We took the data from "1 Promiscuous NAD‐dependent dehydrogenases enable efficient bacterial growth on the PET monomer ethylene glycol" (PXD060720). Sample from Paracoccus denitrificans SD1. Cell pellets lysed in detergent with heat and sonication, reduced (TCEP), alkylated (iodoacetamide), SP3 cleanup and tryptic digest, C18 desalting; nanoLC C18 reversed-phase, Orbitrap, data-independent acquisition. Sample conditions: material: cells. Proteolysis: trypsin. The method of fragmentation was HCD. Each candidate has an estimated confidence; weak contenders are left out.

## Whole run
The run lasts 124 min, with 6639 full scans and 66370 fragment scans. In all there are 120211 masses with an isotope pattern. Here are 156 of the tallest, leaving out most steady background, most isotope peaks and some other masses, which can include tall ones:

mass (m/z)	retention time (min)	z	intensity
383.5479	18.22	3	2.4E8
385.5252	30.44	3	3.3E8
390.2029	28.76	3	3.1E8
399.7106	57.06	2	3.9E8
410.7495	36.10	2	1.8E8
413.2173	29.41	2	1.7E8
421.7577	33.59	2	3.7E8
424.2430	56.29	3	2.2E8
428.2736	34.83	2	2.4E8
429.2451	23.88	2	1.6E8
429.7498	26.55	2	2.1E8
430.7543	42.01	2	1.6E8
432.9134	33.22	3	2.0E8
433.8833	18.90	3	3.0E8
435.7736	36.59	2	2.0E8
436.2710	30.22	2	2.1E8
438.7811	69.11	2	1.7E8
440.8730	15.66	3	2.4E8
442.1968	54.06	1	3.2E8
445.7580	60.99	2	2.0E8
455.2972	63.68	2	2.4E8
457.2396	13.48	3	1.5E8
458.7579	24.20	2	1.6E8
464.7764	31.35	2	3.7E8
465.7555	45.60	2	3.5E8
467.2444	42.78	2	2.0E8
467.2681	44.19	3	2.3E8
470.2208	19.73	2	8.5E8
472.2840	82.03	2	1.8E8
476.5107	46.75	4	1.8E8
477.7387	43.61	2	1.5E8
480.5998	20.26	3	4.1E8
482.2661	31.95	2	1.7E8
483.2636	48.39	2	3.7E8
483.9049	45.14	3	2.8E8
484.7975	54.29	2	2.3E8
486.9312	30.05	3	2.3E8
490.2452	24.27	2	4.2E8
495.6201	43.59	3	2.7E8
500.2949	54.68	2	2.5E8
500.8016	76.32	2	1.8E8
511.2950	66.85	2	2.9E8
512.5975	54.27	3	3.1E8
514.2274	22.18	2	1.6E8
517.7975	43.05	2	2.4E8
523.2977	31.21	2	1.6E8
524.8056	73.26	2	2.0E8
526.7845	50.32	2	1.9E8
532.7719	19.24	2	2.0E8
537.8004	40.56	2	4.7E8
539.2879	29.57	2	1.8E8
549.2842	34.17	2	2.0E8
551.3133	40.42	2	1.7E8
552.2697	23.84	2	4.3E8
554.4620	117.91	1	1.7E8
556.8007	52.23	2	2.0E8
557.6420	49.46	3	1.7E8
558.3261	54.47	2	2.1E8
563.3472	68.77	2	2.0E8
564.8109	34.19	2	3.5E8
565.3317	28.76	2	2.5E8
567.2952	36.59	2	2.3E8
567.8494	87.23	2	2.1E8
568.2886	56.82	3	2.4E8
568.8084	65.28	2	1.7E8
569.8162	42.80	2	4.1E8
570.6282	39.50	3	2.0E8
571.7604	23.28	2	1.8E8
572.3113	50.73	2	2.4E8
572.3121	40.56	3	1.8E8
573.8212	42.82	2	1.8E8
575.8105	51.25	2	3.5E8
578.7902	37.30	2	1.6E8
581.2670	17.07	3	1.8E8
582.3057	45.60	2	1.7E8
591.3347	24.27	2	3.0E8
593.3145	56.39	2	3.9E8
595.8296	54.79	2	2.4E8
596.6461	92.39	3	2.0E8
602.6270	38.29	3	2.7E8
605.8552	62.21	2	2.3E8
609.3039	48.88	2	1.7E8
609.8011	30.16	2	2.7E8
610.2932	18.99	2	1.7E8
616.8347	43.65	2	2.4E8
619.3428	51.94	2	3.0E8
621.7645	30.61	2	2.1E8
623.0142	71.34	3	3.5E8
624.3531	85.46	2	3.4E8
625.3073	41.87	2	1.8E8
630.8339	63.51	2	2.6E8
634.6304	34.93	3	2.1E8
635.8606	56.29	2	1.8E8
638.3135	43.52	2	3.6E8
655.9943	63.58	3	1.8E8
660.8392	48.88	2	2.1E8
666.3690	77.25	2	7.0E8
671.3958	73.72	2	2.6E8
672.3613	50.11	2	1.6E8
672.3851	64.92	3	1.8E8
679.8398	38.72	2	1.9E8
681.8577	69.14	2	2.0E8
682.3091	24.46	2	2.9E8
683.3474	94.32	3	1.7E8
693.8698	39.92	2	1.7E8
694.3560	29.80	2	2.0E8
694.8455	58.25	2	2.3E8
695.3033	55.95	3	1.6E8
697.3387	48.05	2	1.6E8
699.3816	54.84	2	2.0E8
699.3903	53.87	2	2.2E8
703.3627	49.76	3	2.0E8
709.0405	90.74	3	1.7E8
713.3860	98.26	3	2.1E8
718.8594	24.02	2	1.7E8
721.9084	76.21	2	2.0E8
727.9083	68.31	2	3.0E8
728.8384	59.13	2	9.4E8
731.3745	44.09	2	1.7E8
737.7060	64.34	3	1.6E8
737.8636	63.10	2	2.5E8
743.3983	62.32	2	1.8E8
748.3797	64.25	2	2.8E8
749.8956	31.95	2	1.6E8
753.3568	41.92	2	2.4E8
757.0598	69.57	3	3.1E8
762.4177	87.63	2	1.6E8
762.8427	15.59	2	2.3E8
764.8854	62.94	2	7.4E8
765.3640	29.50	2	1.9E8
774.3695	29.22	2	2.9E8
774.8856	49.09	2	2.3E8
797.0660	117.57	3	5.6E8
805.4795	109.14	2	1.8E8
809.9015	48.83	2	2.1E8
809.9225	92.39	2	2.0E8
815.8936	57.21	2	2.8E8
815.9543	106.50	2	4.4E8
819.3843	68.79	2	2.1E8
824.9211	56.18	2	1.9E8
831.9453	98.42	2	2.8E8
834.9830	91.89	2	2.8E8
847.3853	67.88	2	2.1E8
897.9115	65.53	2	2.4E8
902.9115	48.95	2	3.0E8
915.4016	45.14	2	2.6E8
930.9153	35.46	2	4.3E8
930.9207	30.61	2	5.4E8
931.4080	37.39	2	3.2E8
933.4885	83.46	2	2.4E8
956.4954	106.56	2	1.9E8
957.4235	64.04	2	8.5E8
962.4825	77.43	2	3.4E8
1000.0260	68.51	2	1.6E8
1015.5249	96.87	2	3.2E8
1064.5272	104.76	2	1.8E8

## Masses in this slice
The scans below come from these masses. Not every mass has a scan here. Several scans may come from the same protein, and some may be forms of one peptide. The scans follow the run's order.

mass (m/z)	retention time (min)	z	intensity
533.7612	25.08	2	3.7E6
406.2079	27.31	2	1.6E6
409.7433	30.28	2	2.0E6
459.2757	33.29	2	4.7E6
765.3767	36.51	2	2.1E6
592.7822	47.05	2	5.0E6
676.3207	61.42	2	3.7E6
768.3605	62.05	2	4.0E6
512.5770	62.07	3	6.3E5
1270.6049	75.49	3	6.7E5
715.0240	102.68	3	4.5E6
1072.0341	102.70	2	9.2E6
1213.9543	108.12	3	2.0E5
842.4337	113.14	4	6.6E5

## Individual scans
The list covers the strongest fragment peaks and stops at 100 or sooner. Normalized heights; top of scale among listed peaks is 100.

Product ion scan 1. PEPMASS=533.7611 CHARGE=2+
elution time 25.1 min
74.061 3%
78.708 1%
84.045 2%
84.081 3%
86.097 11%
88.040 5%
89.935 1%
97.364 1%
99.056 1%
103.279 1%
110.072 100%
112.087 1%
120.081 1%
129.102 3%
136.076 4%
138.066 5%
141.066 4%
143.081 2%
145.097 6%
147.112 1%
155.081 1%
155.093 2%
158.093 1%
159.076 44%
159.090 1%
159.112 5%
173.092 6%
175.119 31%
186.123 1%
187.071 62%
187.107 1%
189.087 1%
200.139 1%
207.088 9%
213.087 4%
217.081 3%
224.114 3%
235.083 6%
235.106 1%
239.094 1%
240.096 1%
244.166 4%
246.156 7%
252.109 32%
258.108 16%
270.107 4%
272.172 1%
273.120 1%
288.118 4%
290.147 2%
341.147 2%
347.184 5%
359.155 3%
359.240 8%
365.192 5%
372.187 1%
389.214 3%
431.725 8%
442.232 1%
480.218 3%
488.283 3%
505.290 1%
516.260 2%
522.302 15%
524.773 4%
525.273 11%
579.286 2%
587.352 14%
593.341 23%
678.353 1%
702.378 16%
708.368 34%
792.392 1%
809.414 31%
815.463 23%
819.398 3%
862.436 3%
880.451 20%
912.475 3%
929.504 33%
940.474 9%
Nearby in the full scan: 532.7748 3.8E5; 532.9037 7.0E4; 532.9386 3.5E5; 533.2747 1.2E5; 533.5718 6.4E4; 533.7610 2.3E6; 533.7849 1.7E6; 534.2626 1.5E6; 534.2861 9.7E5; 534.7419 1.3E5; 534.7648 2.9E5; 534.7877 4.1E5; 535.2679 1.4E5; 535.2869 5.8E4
Peak annotations:
- 175.119: y1 +R
- 246.156: y2 +A
- 359.240: y3 +I
- 522.302: y4 +Y
- 593.341: y5 +A
- 708.368: y6 +D
- 809.414: y7 +T
- 880.451: y8 +A
- 187.071: b2 +DA
- 258.108: b3 +A
- 359.155: b4 +T
- 158.093: y1-NH3
- 792.392: y7-NH3
- 862.436: y8-H2O
- 431.725: y8-H2O++
- 240.096: b3-H2O
- 341.147: b4-H2O
- 88.040: a1
- 159.076: a2
- 143.081: int(AA)
- 145.097: int(AT-CO)
- 155.081: int(AT-H2O)
- 173.092: int(AT)
- 189.087: int(TD-CO)
- 217.081: int(TD)
- 235.106: int(AY)
- 270.107: int(ATD-H2O)
- 288.118: int(ATD)
- 74.061: immonium T
- 86.097: immonium L/I
- 112.087: immonium R-NH3
- 136.076: immonium Y
Leading candidate: DAATDAYIAR (confidence 0.99)
Further peaks fit a co-eluting peptide: HNIDVVVDR/2 at m/z 533.79, with b2 252.109, y2 290.147, b3 365.192, y3 389.214, b4 480.218, y4 488.283, b5 579.286, y5 587.352, b6 678.353, y6 702.378, y7 815.463, y8 929.504

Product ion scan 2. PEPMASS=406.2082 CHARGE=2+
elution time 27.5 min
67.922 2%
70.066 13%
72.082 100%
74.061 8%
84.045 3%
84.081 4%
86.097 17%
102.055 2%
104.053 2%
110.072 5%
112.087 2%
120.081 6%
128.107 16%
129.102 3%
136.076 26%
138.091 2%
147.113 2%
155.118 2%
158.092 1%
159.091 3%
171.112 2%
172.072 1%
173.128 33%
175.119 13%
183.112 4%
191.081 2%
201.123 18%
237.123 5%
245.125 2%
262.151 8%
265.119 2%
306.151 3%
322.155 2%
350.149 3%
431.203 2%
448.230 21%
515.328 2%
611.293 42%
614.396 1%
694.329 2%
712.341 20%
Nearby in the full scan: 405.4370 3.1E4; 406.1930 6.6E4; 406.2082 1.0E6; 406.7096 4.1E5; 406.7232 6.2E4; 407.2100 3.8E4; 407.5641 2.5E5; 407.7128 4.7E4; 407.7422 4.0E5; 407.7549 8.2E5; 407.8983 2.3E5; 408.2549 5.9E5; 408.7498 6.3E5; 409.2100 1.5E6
Peak annotations: no ion series assigned
Leading candidate: no peptide assigned

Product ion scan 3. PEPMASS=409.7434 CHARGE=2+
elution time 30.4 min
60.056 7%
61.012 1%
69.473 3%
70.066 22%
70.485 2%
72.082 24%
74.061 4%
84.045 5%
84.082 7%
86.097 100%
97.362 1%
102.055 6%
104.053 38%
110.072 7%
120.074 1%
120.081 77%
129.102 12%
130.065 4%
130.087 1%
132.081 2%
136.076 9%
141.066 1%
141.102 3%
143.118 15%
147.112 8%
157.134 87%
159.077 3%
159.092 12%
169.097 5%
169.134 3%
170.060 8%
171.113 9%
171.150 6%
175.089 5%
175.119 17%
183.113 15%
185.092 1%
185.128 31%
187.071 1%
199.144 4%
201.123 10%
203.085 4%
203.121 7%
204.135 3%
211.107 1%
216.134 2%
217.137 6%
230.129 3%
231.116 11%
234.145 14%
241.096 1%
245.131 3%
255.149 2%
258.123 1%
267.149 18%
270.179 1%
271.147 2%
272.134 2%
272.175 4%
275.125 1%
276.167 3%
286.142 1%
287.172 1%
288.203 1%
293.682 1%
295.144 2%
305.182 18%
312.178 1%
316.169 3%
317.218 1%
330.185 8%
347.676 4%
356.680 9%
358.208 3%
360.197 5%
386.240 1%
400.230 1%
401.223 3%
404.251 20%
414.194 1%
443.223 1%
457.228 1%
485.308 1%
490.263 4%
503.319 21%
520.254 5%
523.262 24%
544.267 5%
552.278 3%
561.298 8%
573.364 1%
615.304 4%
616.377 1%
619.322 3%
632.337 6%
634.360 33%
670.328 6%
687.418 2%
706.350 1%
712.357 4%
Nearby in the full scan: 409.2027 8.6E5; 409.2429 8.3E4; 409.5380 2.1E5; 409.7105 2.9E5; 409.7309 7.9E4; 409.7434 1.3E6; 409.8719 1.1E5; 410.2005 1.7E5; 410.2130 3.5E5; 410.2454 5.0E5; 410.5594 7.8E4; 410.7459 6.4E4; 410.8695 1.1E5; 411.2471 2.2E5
Peak annotations:
- 147.112: y1 +K
- 234.145: y2 +S
- 305.182: y3 +A
- 404.251: y4 +V
- 503.319: y5 +V
- 634.360: y6 +M
- 185.128: b2 +AL
- 316.169: b3 +M
- 129.102: y1-H2O
- 130.087: y1-NH3
- 216.134: y2-H2O
- 287.172: y3-H2O
- 386.240: y4-H2O
- 485.308: y5-H2O
- 157.134: a2
- 141.066: int(AS-H2O)
- 143.118: int(VA-CO)
- 159.077: int(AS)
- 171.113: int(VA)
- 171.150: int(VV-CO)
- 199.144: int(VV)
- 203.121: int(MV-CO)
- 217.137: int(LM-CO)
- 231.116: int(MV)
- 245.131: int(LM)
- 270.179: int(VVA)
- 330.185: int(MVV)
- 401.223: int(MVVA)
- 72.082: immonium V
- 84.082: immonium K-NH3
- 86.097: immonium L/I
- 104.053: immonium M
Leading candidate: ALMVVASK (confidence 0.99)
Further peaks fit a co-eluting peptide: EVGLDPATMHR/3 at m/z 409.20, with y1 175.119, b3 286.142, y2 312.178, y4 544.267, y5 615.304, y6 712.357

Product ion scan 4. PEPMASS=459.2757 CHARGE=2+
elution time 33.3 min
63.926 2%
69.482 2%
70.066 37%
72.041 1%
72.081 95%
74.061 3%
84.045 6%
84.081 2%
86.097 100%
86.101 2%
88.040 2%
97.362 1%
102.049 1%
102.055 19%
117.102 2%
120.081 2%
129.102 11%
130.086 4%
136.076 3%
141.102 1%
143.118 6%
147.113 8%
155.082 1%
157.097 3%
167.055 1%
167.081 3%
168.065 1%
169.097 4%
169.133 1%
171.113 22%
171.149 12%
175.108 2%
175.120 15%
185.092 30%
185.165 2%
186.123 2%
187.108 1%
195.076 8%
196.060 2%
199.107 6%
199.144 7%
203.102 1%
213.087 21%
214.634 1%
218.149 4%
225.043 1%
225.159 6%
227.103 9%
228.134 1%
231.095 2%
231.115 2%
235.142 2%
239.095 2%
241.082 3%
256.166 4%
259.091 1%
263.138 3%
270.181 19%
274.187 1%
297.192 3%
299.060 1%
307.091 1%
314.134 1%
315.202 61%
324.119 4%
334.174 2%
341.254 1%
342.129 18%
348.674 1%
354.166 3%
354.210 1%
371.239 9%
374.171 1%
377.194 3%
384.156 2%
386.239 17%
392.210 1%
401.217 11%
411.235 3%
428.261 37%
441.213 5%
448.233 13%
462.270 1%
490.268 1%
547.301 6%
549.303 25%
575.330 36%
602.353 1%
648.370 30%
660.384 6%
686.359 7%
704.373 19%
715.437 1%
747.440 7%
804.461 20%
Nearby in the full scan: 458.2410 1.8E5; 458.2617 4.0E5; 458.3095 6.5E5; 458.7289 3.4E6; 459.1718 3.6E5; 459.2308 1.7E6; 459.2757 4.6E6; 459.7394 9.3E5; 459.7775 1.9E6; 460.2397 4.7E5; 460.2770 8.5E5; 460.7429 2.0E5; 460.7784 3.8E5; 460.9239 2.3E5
Peak annotations:
- 147.113: y1 +K
- 218.149: y2 +A
- 315.202: y3 +P
- 386.239: y4 +A
- 549.303: y5 +Y
- 648.370: y6 +V
- 747.440: y7 +V
- 804.461: y8 +G
- 171.113: b2 +LG
- 270.181: b3 +V
- 129.102: y1-H2O
- 130.086: y1-NH3
- 297.192: y3-H2O
- 143.118: a2
- 141.102: int(AP-CO)
- 157.097: int(GV)
- 169.097: int(AP)
- 171.149: int(VV-CO)
- 199.144: int(VV)
- 235.142: int(VY-CO)
- 256.166: int(GVV)
- 263.138: int(VY)
- 334.174: int(VYA)
- 70.066: immonium P
- 72.081: immonium V
- 84.081: immonium K-NH3
- 86.097: immonium L/I
- 136.076: immonium Y
Leading candidate: LGVVYAPAK (confidence 0.99)
Further peaks fit a co-eluting peptide: DPEFGPVR/2 at m/z 458.73, with y1 175.120, b2 213.087, y2 274.187, b3 342.129, y3 371.239, y4 428.261, y5 575.330, y6 704.373

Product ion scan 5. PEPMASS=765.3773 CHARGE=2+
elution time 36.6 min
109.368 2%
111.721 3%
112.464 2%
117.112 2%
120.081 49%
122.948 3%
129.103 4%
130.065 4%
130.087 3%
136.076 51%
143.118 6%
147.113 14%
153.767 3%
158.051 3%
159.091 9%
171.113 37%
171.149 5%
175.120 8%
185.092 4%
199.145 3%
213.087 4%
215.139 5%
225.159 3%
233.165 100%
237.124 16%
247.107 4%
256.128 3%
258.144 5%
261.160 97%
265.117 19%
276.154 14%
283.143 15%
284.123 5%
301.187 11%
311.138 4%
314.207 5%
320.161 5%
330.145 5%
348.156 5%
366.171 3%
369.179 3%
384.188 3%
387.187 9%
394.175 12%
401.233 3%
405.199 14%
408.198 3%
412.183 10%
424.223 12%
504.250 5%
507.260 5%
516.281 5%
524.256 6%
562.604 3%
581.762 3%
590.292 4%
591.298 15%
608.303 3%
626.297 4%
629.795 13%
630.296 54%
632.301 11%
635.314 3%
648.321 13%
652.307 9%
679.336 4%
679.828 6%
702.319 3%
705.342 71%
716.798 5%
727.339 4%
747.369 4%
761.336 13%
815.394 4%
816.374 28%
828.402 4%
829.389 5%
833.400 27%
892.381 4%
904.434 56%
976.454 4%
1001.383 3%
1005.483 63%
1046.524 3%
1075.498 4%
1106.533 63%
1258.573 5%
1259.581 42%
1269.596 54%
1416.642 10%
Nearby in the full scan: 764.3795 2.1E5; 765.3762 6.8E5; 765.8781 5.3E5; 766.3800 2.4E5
Peak annotations:
- 147.113: y1 +K
- 276.154: y2 +E
- 405.199: y3 +E
- 591.298: y5 +SV
- 648.321: y6 +G
- 705.342: y7 +G
- 833.400: y8 +Q
- 904.434: y9 +A
- 1005.483: y10 +T
- 1106.533: y11 +T
- 1269.596: y12 +Y
- 261.160: b2 +LF
- 424.223: b3 +Y
- 129.103: y1-H2O
- 130.087: y1-NH3
- 258.144: y2-H2O
- 387.187: y3-H2O
- 815.394: y8-H2O
- 816.374: y8-NH3
- 408.198: y8-H2O++
- 626.297: y12-H2O++
- 507.260: b4-H2O
- 608.303: b5-H2O
- 233.165: a2
- 237.124: int(YT-CO)
- 247.107: int(YT-H2O)
- 265.117: int(YT)
- 283.143: int(FY-CO)
- 311.138: int(FY)
- 394.175: int(FYT-H2O)
- 412.183: int(FYT)
- 120.081: immonium F
- 136.076: immonium Y
Leading candidate: LFYTTAQGGSVEEK (confidence 0.99)

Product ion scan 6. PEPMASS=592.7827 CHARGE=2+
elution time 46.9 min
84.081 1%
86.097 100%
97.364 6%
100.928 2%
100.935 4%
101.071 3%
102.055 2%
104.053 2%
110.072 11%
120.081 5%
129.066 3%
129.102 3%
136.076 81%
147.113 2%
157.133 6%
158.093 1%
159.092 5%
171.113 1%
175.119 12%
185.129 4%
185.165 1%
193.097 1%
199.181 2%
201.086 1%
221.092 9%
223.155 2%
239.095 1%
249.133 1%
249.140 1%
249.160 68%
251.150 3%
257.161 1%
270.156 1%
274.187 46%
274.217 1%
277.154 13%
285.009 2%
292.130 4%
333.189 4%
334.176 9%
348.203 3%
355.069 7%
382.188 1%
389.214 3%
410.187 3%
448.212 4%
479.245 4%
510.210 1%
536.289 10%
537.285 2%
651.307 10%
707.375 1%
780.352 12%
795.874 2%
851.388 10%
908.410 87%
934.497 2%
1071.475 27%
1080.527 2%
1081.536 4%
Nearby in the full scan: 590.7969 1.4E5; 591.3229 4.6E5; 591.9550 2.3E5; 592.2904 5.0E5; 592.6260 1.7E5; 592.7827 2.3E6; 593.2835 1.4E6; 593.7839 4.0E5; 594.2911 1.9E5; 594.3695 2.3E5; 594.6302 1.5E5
Peak annotations:
- 175.119: y1 +R
- 274.187: y2 +V
- 389.214: y3 +D
- 651.307: y5 +DF
- 780.352: y6 +E
- 851.388: y7 +A
- 908.410: y8 +G
- 1071.475: y9 +Y
- 277.154: b2 +IY
- 334.176: b3 +G
- 158.093: y1-NH3
- 257.161: y2-NH3
- 249.160: a2
- 101.071: int(GA-CO)
- 129.066: int(GA)
- 193.097: int(YG-CO)
- 201.086: int(AE)
- 221.092: int(YG)
- 292.130: int(YGA)
- 86.097: immonium L/I
- 102.055: immonium E
- 120.081: immonium F
- 136.076: immonium Y
Leading candidate: IYGAEDFDVR (confidence 0.99)

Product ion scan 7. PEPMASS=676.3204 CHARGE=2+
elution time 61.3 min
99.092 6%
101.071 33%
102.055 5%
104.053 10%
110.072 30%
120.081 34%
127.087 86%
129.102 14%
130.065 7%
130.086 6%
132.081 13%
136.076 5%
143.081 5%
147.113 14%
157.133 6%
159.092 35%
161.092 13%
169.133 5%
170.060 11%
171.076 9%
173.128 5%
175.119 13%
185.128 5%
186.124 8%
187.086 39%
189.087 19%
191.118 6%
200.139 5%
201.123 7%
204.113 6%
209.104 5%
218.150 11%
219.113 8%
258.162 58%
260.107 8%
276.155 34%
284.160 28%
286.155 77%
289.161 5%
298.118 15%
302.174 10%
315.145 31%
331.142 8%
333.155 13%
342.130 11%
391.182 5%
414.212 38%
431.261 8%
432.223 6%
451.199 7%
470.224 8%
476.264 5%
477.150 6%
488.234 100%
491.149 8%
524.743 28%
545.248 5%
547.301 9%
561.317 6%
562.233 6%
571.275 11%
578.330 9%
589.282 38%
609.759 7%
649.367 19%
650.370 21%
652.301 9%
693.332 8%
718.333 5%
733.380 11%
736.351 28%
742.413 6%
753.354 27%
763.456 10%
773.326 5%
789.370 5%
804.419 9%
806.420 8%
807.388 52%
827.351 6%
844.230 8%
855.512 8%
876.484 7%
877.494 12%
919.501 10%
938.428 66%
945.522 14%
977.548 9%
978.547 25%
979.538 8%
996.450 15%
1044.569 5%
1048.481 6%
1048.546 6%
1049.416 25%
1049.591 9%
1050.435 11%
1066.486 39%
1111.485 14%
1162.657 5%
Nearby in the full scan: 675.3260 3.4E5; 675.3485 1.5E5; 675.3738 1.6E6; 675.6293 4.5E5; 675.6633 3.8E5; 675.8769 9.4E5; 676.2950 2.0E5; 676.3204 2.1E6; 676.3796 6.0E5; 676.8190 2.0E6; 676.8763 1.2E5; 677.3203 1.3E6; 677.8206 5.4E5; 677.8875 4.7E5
Peak annotations:
- 147.113: y1 +K
- 276.155: y2 +E
- 391.182: y3 +D
- 488.234: y4 +P
- 589.282: y5 +T
- 736.351: y6 +F
- 807.388: y7 +A
- 938.428: y8 +M
- 1066.486: y9 +Q
- 286.155: b2 +VW
- 414.212: b3 +Q
- 129.102: y1-H2O
- 130.086: y1-NH3
- 470.224: y4-H2O
- 571.275: y5-H2O
- 718.333: y6-H2O
- 789.370: y7-H2O
- 1048.481: y9-H2O
- 524.743: y9-H2O++
- 258.162: a2
- 191.118: int(AF-CO)
- 219.113: int(AF)
- 260.107: int(QM)
- 315.145: int(WQ)
- 331.142: int(QMA)
- 342.130: int(PDE)
- 451.199: int(MAFT)
- 101.071: immonium Q
- 102.055: immonium E
- 104.053: immonium M
- 120.081: immonium F
- 159.092: immonium W
Leading candidate: VWQMAFTPDEK (confidence 0.99)
Further peaks fit a co-eluting peptide: TSLATNIAFNVAK/2 at m/z 675.37, with b2 189.087, y2 218.150, b3 302.174, y4 431.261, y5 578.330, y6 649.367

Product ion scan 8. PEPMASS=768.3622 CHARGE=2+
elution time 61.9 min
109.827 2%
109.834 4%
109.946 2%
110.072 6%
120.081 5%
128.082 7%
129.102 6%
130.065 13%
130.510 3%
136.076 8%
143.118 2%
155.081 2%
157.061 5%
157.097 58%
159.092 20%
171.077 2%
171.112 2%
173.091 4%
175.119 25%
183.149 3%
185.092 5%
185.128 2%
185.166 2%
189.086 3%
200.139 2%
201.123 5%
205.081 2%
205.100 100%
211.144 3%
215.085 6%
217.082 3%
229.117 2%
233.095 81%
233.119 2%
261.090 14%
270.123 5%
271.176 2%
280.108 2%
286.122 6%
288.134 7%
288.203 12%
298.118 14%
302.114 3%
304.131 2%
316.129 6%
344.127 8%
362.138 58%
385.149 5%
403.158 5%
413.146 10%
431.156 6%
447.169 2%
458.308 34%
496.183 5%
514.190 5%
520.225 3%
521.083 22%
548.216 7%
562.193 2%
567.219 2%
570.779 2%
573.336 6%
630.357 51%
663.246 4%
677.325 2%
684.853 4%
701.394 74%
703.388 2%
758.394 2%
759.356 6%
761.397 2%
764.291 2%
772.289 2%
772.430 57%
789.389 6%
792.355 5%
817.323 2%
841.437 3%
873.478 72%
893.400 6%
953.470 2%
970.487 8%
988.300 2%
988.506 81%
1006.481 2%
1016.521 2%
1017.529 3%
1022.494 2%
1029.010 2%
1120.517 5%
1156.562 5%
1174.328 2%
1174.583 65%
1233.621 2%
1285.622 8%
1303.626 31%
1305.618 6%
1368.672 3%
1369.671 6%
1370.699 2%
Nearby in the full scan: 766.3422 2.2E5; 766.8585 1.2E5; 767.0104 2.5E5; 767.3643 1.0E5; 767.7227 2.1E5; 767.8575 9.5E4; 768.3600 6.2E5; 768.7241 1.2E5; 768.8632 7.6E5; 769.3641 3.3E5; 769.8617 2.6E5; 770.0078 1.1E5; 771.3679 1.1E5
Peak annotations:
- 175.119: y1 +R
- 288.203: y2 +L
- 458.308: y4 +AV
- 573.336: y5 +D
- 630.357: y6 +G
- 701.394: y7 +A
- 772.430: y8 +A
- 873.478: y9 +T
- 988.506: y10 +D
- 1174.583: y11 +W
- 1303.626: y12 +E
- 233.095: b2 +TM
- 362.138: b3 +E
- 548.216: b4 +W
- 663.246: b5 +D
- 764.291: b6 +T
- 271.176: y2-NH3
- 970.487: y10-H2O
- 1285.622: y12-H2O
- 215.085: b2-H2O
- 344.127: b3-H2O
- 817.323: b7-H2O
- 205.100: a2
- 520.225: a4
- 759.356: parent-H2O++
- 143.118: int(AV-CO)
- 155.081: int(TA-H2O)
- 171.112: int(AV)
- 173.091: int(TA)
- 189.086: int(DT-CO)
- 217.082: int(DT)
- 261.090: int(ME)
- 288.134: int(EW-CO)
- 298.118: int(EW-H2O)
- 302.114: int(WD)
- 316.129: int(EW)
- 385.149: int(WDT-H2O)
- 403.158: int(WDT)
- 413.146: int(EWD-H2O)
- 431.156: int(EWD)
- 447.169: int(MEW)
- 562.193: int(MEWD)
- 159.092: immonium W
Leading candidate: TMEWDTAAGDAVLR (confidence 0.99)

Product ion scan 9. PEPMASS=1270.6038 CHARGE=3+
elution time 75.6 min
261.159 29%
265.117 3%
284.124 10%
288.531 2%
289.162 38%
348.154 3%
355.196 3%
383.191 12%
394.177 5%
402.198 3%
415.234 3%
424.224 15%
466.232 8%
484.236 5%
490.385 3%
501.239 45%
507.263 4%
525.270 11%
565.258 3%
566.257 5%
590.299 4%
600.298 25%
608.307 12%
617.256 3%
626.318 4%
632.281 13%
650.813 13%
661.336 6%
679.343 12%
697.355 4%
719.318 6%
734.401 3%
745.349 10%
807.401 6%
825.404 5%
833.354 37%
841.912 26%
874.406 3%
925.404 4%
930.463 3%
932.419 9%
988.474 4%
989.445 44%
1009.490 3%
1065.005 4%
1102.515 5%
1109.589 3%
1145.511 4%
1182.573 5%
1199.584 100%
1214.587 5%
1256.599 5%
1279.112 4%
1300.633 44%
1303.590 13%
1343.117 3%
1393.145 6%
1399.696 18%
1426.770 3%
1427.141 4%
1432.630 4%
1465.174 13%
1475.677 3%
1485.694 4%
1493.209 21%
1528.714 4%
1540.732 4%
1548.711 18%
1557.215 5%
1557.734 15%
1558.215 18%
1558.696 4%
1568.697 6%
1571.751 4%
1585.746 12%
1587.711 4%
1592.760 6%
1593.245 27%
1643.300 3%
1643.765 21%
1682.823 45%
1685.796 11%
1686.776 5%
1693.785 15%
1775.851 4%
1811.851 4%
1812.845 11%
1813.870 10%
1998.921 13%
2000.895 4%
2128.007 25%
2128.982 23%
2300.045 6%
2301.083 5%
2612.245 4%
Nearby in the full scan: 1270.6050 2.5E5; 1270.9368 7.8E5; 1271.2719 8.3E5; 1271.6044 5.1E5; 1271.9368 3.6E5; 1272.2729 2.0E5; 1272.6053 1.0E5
Peak annotations:
- 289.162: y2 +NR
- 501.239: y4 +PD
- 632.281: y5 +M
- 719.318: y6 +S
- 833.354: y7 +N
- 932.419: y8 +V
- 989.445: y9 +G
- 1102.515: y10 +I
- 1199.584: y11 +P
- 600.298: y11++
- 1300.633: y12 +T
- 650.813: y12++
- 1399.696: y13 +V
- 1528.714: y14 +E
- 1585.746: y15 +G
- 1682.823: y16 +P
- 841.912: y16++
- 1811.851: y17 +E
- 1343.117: y25++
- 1493.209: y29++
- 1557.215: y30++ +Q
- 1592.760: y31++ +A
- 1643.300: y32++ +T
- 1693.785: y33++ +T
- 261.159: b2 +LF
- 424.224: b3 +Y
- 525.270: b4 +T
- 626.318: b5 +T
- 697.355: b6 +A
- 825.404: b7 +Q
- 1812.845: b17
- 1998.921: b19 +GE
- 2128.007: b20 +E
- 1182.573: y11-NH3
- 1548.711: y30-NH3++
- 507.263: b4-H2O
- 608.307: b5-H2O
- 679.343: b6-H2O
- 807.401: b7-H2O
- 265.117: int(YT)
- 284.124: int(EPG)
- 383.191: int(PGEV)
- 402.198: int(TTAQ)
- 484.236: int(PGEVT)
Leading candidate: LFYTTAQGGSVEEKGPFGEEPGEVTPIGVNSMPDNR (confidence 0.99)

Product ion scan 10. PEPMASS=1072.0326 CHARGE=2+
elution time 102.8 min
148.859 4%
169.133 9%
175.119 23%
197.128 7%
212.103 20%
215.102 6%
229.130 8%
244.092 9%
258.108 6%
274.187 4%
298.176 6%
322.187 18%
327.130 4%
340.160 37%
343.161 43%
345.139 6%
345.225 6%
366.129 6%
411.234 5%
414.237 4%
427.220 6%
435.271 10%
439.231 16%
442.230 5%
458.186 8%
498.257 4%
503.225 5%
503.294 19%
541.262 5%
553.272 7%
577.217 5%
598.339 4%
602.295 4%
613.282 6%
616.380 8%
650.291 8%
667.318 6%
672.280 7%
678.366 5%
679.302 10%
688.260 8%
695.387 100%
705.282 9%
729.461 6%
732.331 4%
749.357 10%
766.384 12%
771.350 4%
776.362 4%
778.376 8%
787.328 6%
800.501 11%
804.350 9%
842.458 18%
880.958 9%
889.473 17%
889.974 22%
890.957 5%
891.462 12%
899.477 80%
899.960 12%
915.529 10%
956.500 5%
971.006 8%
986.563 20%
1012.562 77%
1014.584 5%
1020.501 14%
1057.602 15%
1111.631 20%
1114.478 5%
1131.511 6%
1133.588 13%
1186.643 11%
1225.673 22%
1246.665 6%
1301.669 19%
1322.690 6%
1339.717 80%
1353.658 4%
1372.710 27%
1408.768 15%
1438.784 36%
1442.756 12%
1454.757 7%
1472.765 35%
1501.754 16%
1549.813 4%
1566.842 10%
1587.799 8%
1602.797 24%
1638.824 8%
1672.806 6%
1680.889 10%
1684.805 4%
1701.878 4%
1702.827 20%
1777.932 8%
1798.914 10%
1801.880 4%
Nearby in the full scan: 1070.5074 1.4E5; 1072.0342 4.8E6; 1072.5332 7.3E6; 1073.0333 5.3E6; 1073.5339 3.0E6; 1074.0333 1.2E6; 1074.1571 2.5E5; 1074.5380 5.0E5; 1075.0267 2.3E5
Peak annotations:
- 175.119: y1 +R
- 345.225: y3 +GL
- 503.294: y5 +SA
- 616.380: y6 +I
- 729.461: y7 +L
- 800.501: y8 +A
- 915.529: y9 +D
- 986.563: y10 +A
- 1057.602: y11 +A
- 1186.643: y12 +E
- 1301.669: y13 +D
- 1372.710: y14 +A
- 1501.754: y15 +E
- 1602.797: y16 +T
- 1701.878: y17 +V
- 1798.914: y18 +P
- 899.960: y18++
- 258.108: b3 +ADA
- 345.139: b4 +S
- 541.262: b6 +PV
- 771.350: b8 +TE
- 890.957: y18-H2O++
- 891.462: y18-NH3++
- 327.130: b4-H2O
- 298.176: int(PVT)
- 427.220: int(PVTE)
- 498.257: int(PVTEA)
- 613.282: int(PVTEAD)
Leading candidate: ADASPVTEADEAADALISAGLR (confidence 0.99)
Further peaks fit a co-eluting peptide: SDYPNQVNNVLGFPYLFR/2 at m/z 1072.03, with y2 322.187, b3 366.129, y3 435.271, y4 598.339, y5 695.387, b6 705.282, b7 804.350, y6 842.458, y7 899.477, y8 1012.562, y9 1111.631, b10 1131.511, y10 1225.673, y11 1339.717, y12 1438.784, y13 1566.842, y14 1680.889, y15 1777.932

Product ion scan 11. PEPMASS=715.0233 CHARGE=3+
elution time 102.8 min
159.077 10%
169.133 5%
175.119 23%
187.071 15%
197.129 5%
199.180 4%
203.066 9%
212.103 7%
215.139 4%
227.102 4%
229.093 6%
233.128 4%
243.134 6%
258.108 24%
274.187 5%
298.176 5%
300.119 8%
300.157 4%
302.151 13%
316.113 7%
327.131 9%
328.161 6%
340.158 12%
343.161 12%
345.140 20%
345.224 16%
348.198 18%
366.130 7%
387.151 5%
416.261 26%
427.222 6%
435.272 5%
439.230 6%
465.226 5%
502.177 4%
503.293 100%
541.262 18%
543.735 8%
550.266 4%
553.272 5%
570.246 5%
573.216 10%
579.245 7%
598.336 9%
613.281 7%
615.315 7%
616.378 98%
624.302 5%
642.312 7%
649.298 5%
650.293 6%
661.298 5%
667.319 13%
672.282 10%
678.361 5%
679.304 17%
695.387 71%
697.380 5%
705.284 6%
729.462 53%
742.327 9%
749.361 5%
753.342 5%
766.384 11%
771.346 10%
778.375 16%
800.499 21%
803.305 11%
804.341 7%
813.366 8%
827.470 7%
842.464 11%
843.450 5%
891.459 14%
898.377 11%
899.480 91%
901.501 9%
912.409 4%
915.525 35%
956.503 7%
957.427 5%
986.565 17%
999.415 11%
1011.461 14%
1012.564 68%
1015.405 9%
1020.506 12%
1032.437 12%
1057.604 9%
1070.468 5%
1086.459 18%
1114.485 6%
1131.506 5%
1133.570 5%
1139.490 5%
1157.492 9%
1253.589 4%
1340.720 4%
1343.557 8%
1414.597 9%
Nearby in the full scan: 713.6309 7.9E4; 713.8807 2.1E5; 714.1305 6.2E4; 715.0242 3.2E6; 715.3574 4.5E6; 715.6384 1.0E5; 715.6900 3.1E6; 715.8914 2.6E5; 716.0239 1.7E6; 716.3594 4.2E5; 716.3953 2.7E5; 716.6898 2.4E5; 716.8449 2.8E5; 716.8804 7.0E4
Same neutral mass as scan 10, at another charge and at about the same time. The peaks in common include that scan's y3, y5, y6, y7, y8, y9, y10 and y11.
Peak annotations:
- 175.119: y1 +R
- 345.224: y3 +GL
- 416.261: y4 +A
- 503.293: y5 +S
- 616.378: y6 +I
- 729.462: y7 +L
- 800.499: y8 +A
- 915.525: y9 +D
- 986.565: y10 +A
- 1057.604: y11 +A
- 187.071: b2 +AD
- 258.108: b3 +A
- 345.140: b4 +S
- 541.262: b6 +PV
- 642.312: b7 +T
- 771.346: b8 +E
- 1086.459: b11 +ADE
- 1157.492: b12 +A
- 1343.557: b14 +AD
- 1414.597: b15 +A
- 327.131: b4-H2O
- 624.302: b7-H2O
- 753.342: b8-H2O
- 1139.490: b12-H2O
- 159.077: a2
- 169.133: int(PV-CO)
- 197.129: int(PV)
- 298.176: int(PVT)
- 300.157: int(DAL)
- 316.113: int(EAD)
- 387.151: int(ADEA)
- 427.222: int(PVTE)
- 613.281: int(PVTEAD)
Leading candidate: ADASPVTEADEAADALISAGLR (confidence 0.99)
Further peaks fit a co-eluting peptide: SDYPNQVNNVLGFPYLFR/3 at m/z 715.02, with b2 203.066, b3 366.130, y3 435.272, y4 598.336, y5 695.387, b6 705.284, y7 899.480, y8 1012.564, b9 1032.437, b10 1131.506

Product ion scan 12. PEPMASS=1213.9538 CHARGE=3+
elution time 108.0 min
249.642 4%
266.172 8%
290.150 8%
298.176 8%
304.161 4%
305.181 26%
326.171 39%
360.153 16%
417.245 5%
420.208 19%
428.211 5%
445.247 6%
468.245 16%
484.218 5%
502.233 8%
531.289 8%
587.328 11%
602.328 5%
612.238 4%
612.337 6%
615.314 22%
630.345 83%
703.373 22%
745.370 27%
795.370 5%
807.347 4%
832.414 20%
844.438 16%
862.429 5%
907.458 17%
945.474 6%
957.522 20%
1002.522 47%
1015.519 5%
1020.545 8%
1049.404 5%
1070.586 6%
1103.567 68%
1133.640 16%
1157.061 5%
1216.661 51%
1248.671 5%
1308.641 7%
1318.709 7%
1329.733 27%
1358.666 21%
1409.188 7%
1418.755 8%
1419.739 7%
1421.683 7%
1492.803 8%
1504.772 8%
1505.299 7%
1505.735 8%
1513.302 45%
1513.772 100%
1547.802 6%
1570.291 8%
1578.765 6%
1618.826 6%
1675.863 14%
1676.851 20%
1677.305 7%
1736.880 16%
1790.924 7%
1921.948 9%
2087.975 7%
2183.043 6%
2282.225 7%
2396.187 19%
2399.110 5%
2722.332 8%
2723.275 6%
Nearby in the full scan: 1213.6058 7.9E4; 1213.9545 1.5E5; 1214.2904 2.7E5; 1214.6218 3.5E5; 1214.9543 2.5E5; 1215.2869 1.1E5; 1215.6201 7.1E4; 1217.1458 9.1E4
Peak annotations:
- 305.181: y3 +GTK
- 420.208: y4 +D
- 630.345: y6 +PL
- 745.370: y7 +D
- 844.438: y8 +V
- 957.522: y9 +I
- 1318.709: y12 +TFL
- 703.373: y13++ +S
- 1790.924: y17
- 1358.666: y25++
- 1675.863: y31++
- 290.150: b3 +AAF
- 502.233: b5 +PD
- 615.314: b6 +I
- 1505.735: b28++
- 612.337: y6-H2O
- 1504.772: y28-NH3++
- 1618.826: y30-NH3++
- 484.218: b5-H2O
- 326.171: int(PDI)
- 360.153: int(FPD)
Leading candidate: AAFPDIPLVTEEQAETHGQSLSTFLIVDPLDGTK (confidence 0.90)
Further peaks fit a co-eluting peptide: GAEANHTLILIDGIEATGGADEYILTGLETANIER/3 at m/z 1214.28, with y2 304.161, y3 417.245, y4 531.289, y5 602.328, y7 832.414, b9 907.458, y9 1002.522, b10 1020.545, y10 1103.567, y12 1329.733, b14 1418.755, y13 1492.803, b15 1547.802, y18 1921.948

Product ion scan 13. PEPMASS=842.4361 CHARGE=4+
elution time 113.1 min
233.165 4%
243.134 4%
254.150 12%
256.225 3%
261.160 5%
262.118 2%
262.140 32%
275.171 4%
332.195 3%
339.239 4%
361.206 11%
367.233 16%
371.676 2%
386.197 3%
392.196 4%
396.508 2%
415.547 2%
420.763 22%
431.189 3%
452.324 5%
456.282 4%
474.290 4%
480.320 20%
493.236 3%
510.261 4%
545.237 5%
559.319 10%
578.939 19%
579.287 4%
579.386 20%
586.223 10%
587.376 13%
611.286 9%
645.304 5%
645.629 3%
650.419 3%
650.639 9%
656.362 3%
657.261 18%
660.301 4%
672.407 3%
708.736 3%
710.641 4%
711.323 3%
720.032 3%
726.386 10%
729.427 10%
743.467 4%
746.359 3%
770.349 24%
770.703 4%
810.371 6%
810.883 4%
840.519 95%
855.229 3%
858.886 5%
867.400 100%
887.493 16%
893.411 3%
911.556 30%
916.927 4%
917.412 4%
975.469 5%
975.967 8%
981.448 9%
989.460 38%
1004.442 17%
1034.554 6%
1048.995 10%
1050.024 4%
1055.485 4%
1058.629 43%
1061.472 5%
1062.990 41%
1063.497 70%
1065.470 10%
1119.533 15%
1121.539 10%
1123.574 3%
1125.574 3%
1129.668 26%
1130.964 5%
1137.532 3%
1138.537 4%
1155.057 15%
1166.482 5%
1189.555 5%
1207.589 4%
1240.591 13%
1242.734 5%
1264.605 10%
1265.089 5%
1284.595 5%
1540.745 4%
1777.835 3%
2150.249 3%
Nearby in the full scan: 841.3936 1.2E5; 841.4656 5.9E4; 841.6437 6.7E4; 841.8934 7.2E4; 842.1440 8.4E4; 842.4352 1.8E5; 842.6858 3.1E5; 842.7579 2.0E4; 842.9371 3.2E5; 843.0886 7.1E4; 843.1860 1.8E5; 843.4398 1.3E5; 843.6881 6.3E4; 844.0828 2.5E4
Peak annotations:
- 262.140: y2 +KD
- 361.206: y3 +V
- 474.290: y4 +L
- 587.376: y5 +L
- 743.467: y7 +GV
- 840.519: y8 +P
- 420.763: y8++
- 911.556: y9 +A
- 456.282: y9++
- 1058.629: y10 +F
- 1129.668: y11 +A
- 1242.734: y12 +I
- 586.223: b5
- 657.261: b6 +A
- 770.349: b7 +L
- 1004.442: b9 +AY
- 1061.472: b10 +G
- 1189.555: b11 +K
- 810.371: b15++
- 867.400: b16++ +N
- 989.460: b18++ +PF
- 1062.990: b19++ +F
- 1119.533: b20++ +I
- 1155.057: b21++ +A
- 858.886: b16-NH3++
- 233.165: int(FI-CO)
- 254.150: int(PGV)
- 261.160: int(FI)
- 332.195: int(FIA)
- 367.233: int(PGVL)
- 392.196: int(PFF)
- 431.189: int(PGFE)
- 480.320: int(PGVLL)
- 545.237: int(PGFEN)
- 579.386: int(PGVLLV)
- 1063.497: b19++ isotope
Leading candidate: FDDHAALAYGKPGFENPFFIAFAPGVLLVKD (confidence 0.99)

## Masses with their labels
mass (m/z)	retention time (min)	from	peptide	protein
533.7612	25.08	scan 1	DAATDAYIAR	cysQ
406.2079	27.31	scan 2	not assigned	-
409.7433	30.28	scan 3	ALMVVASK	cysQ
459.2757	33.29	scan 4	LGVVYAPAK	cysQ
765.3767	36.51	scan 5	LFYTTAQGGSVEEK	cysQ
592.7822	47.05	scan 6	IYGAEDFDVR	cysQ
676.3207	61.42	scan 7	VWQMAFTPDEK	40-residue YVTN family beta-propeller repeat protein (A1AY00)
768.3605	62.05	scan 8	TMEWDTAAGDAVLR	cysQ
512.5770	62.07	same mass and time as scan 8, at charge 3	TMEWDTAAGDAVLR	cysQ
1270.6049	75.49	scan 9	LFYTTAQGGSVEEKGPFGEEPGEVTPIGVNSMPDNR	cysQ
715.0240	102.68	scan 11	ADASPVTEADEAADALISAGLR	cysQ
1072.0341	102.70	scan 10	ADASPVTEADEAADALISAGLR	cysQ
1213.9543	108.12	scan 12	AAFPDIPLVTEEQAETHGQSLSTFLIVDPLDGTK	cysQ
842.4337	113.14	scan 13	FDDHAALAYGKPGFENPFFIAFAPGVLLVKD	cysQ

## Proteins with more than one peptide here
- Scans 1, 3, 4, 5, 6, 8, 9, 10, 11, 12 and 13: 10 peptides of 3'(2'),5'-bisphosphate nucleotidase CysQ (cysQ, A1B4E7). These scans cover residues 24-33, 36-91, 114-122, 125-168, 172-181, 213-226 and 235-265 of its 265 residues.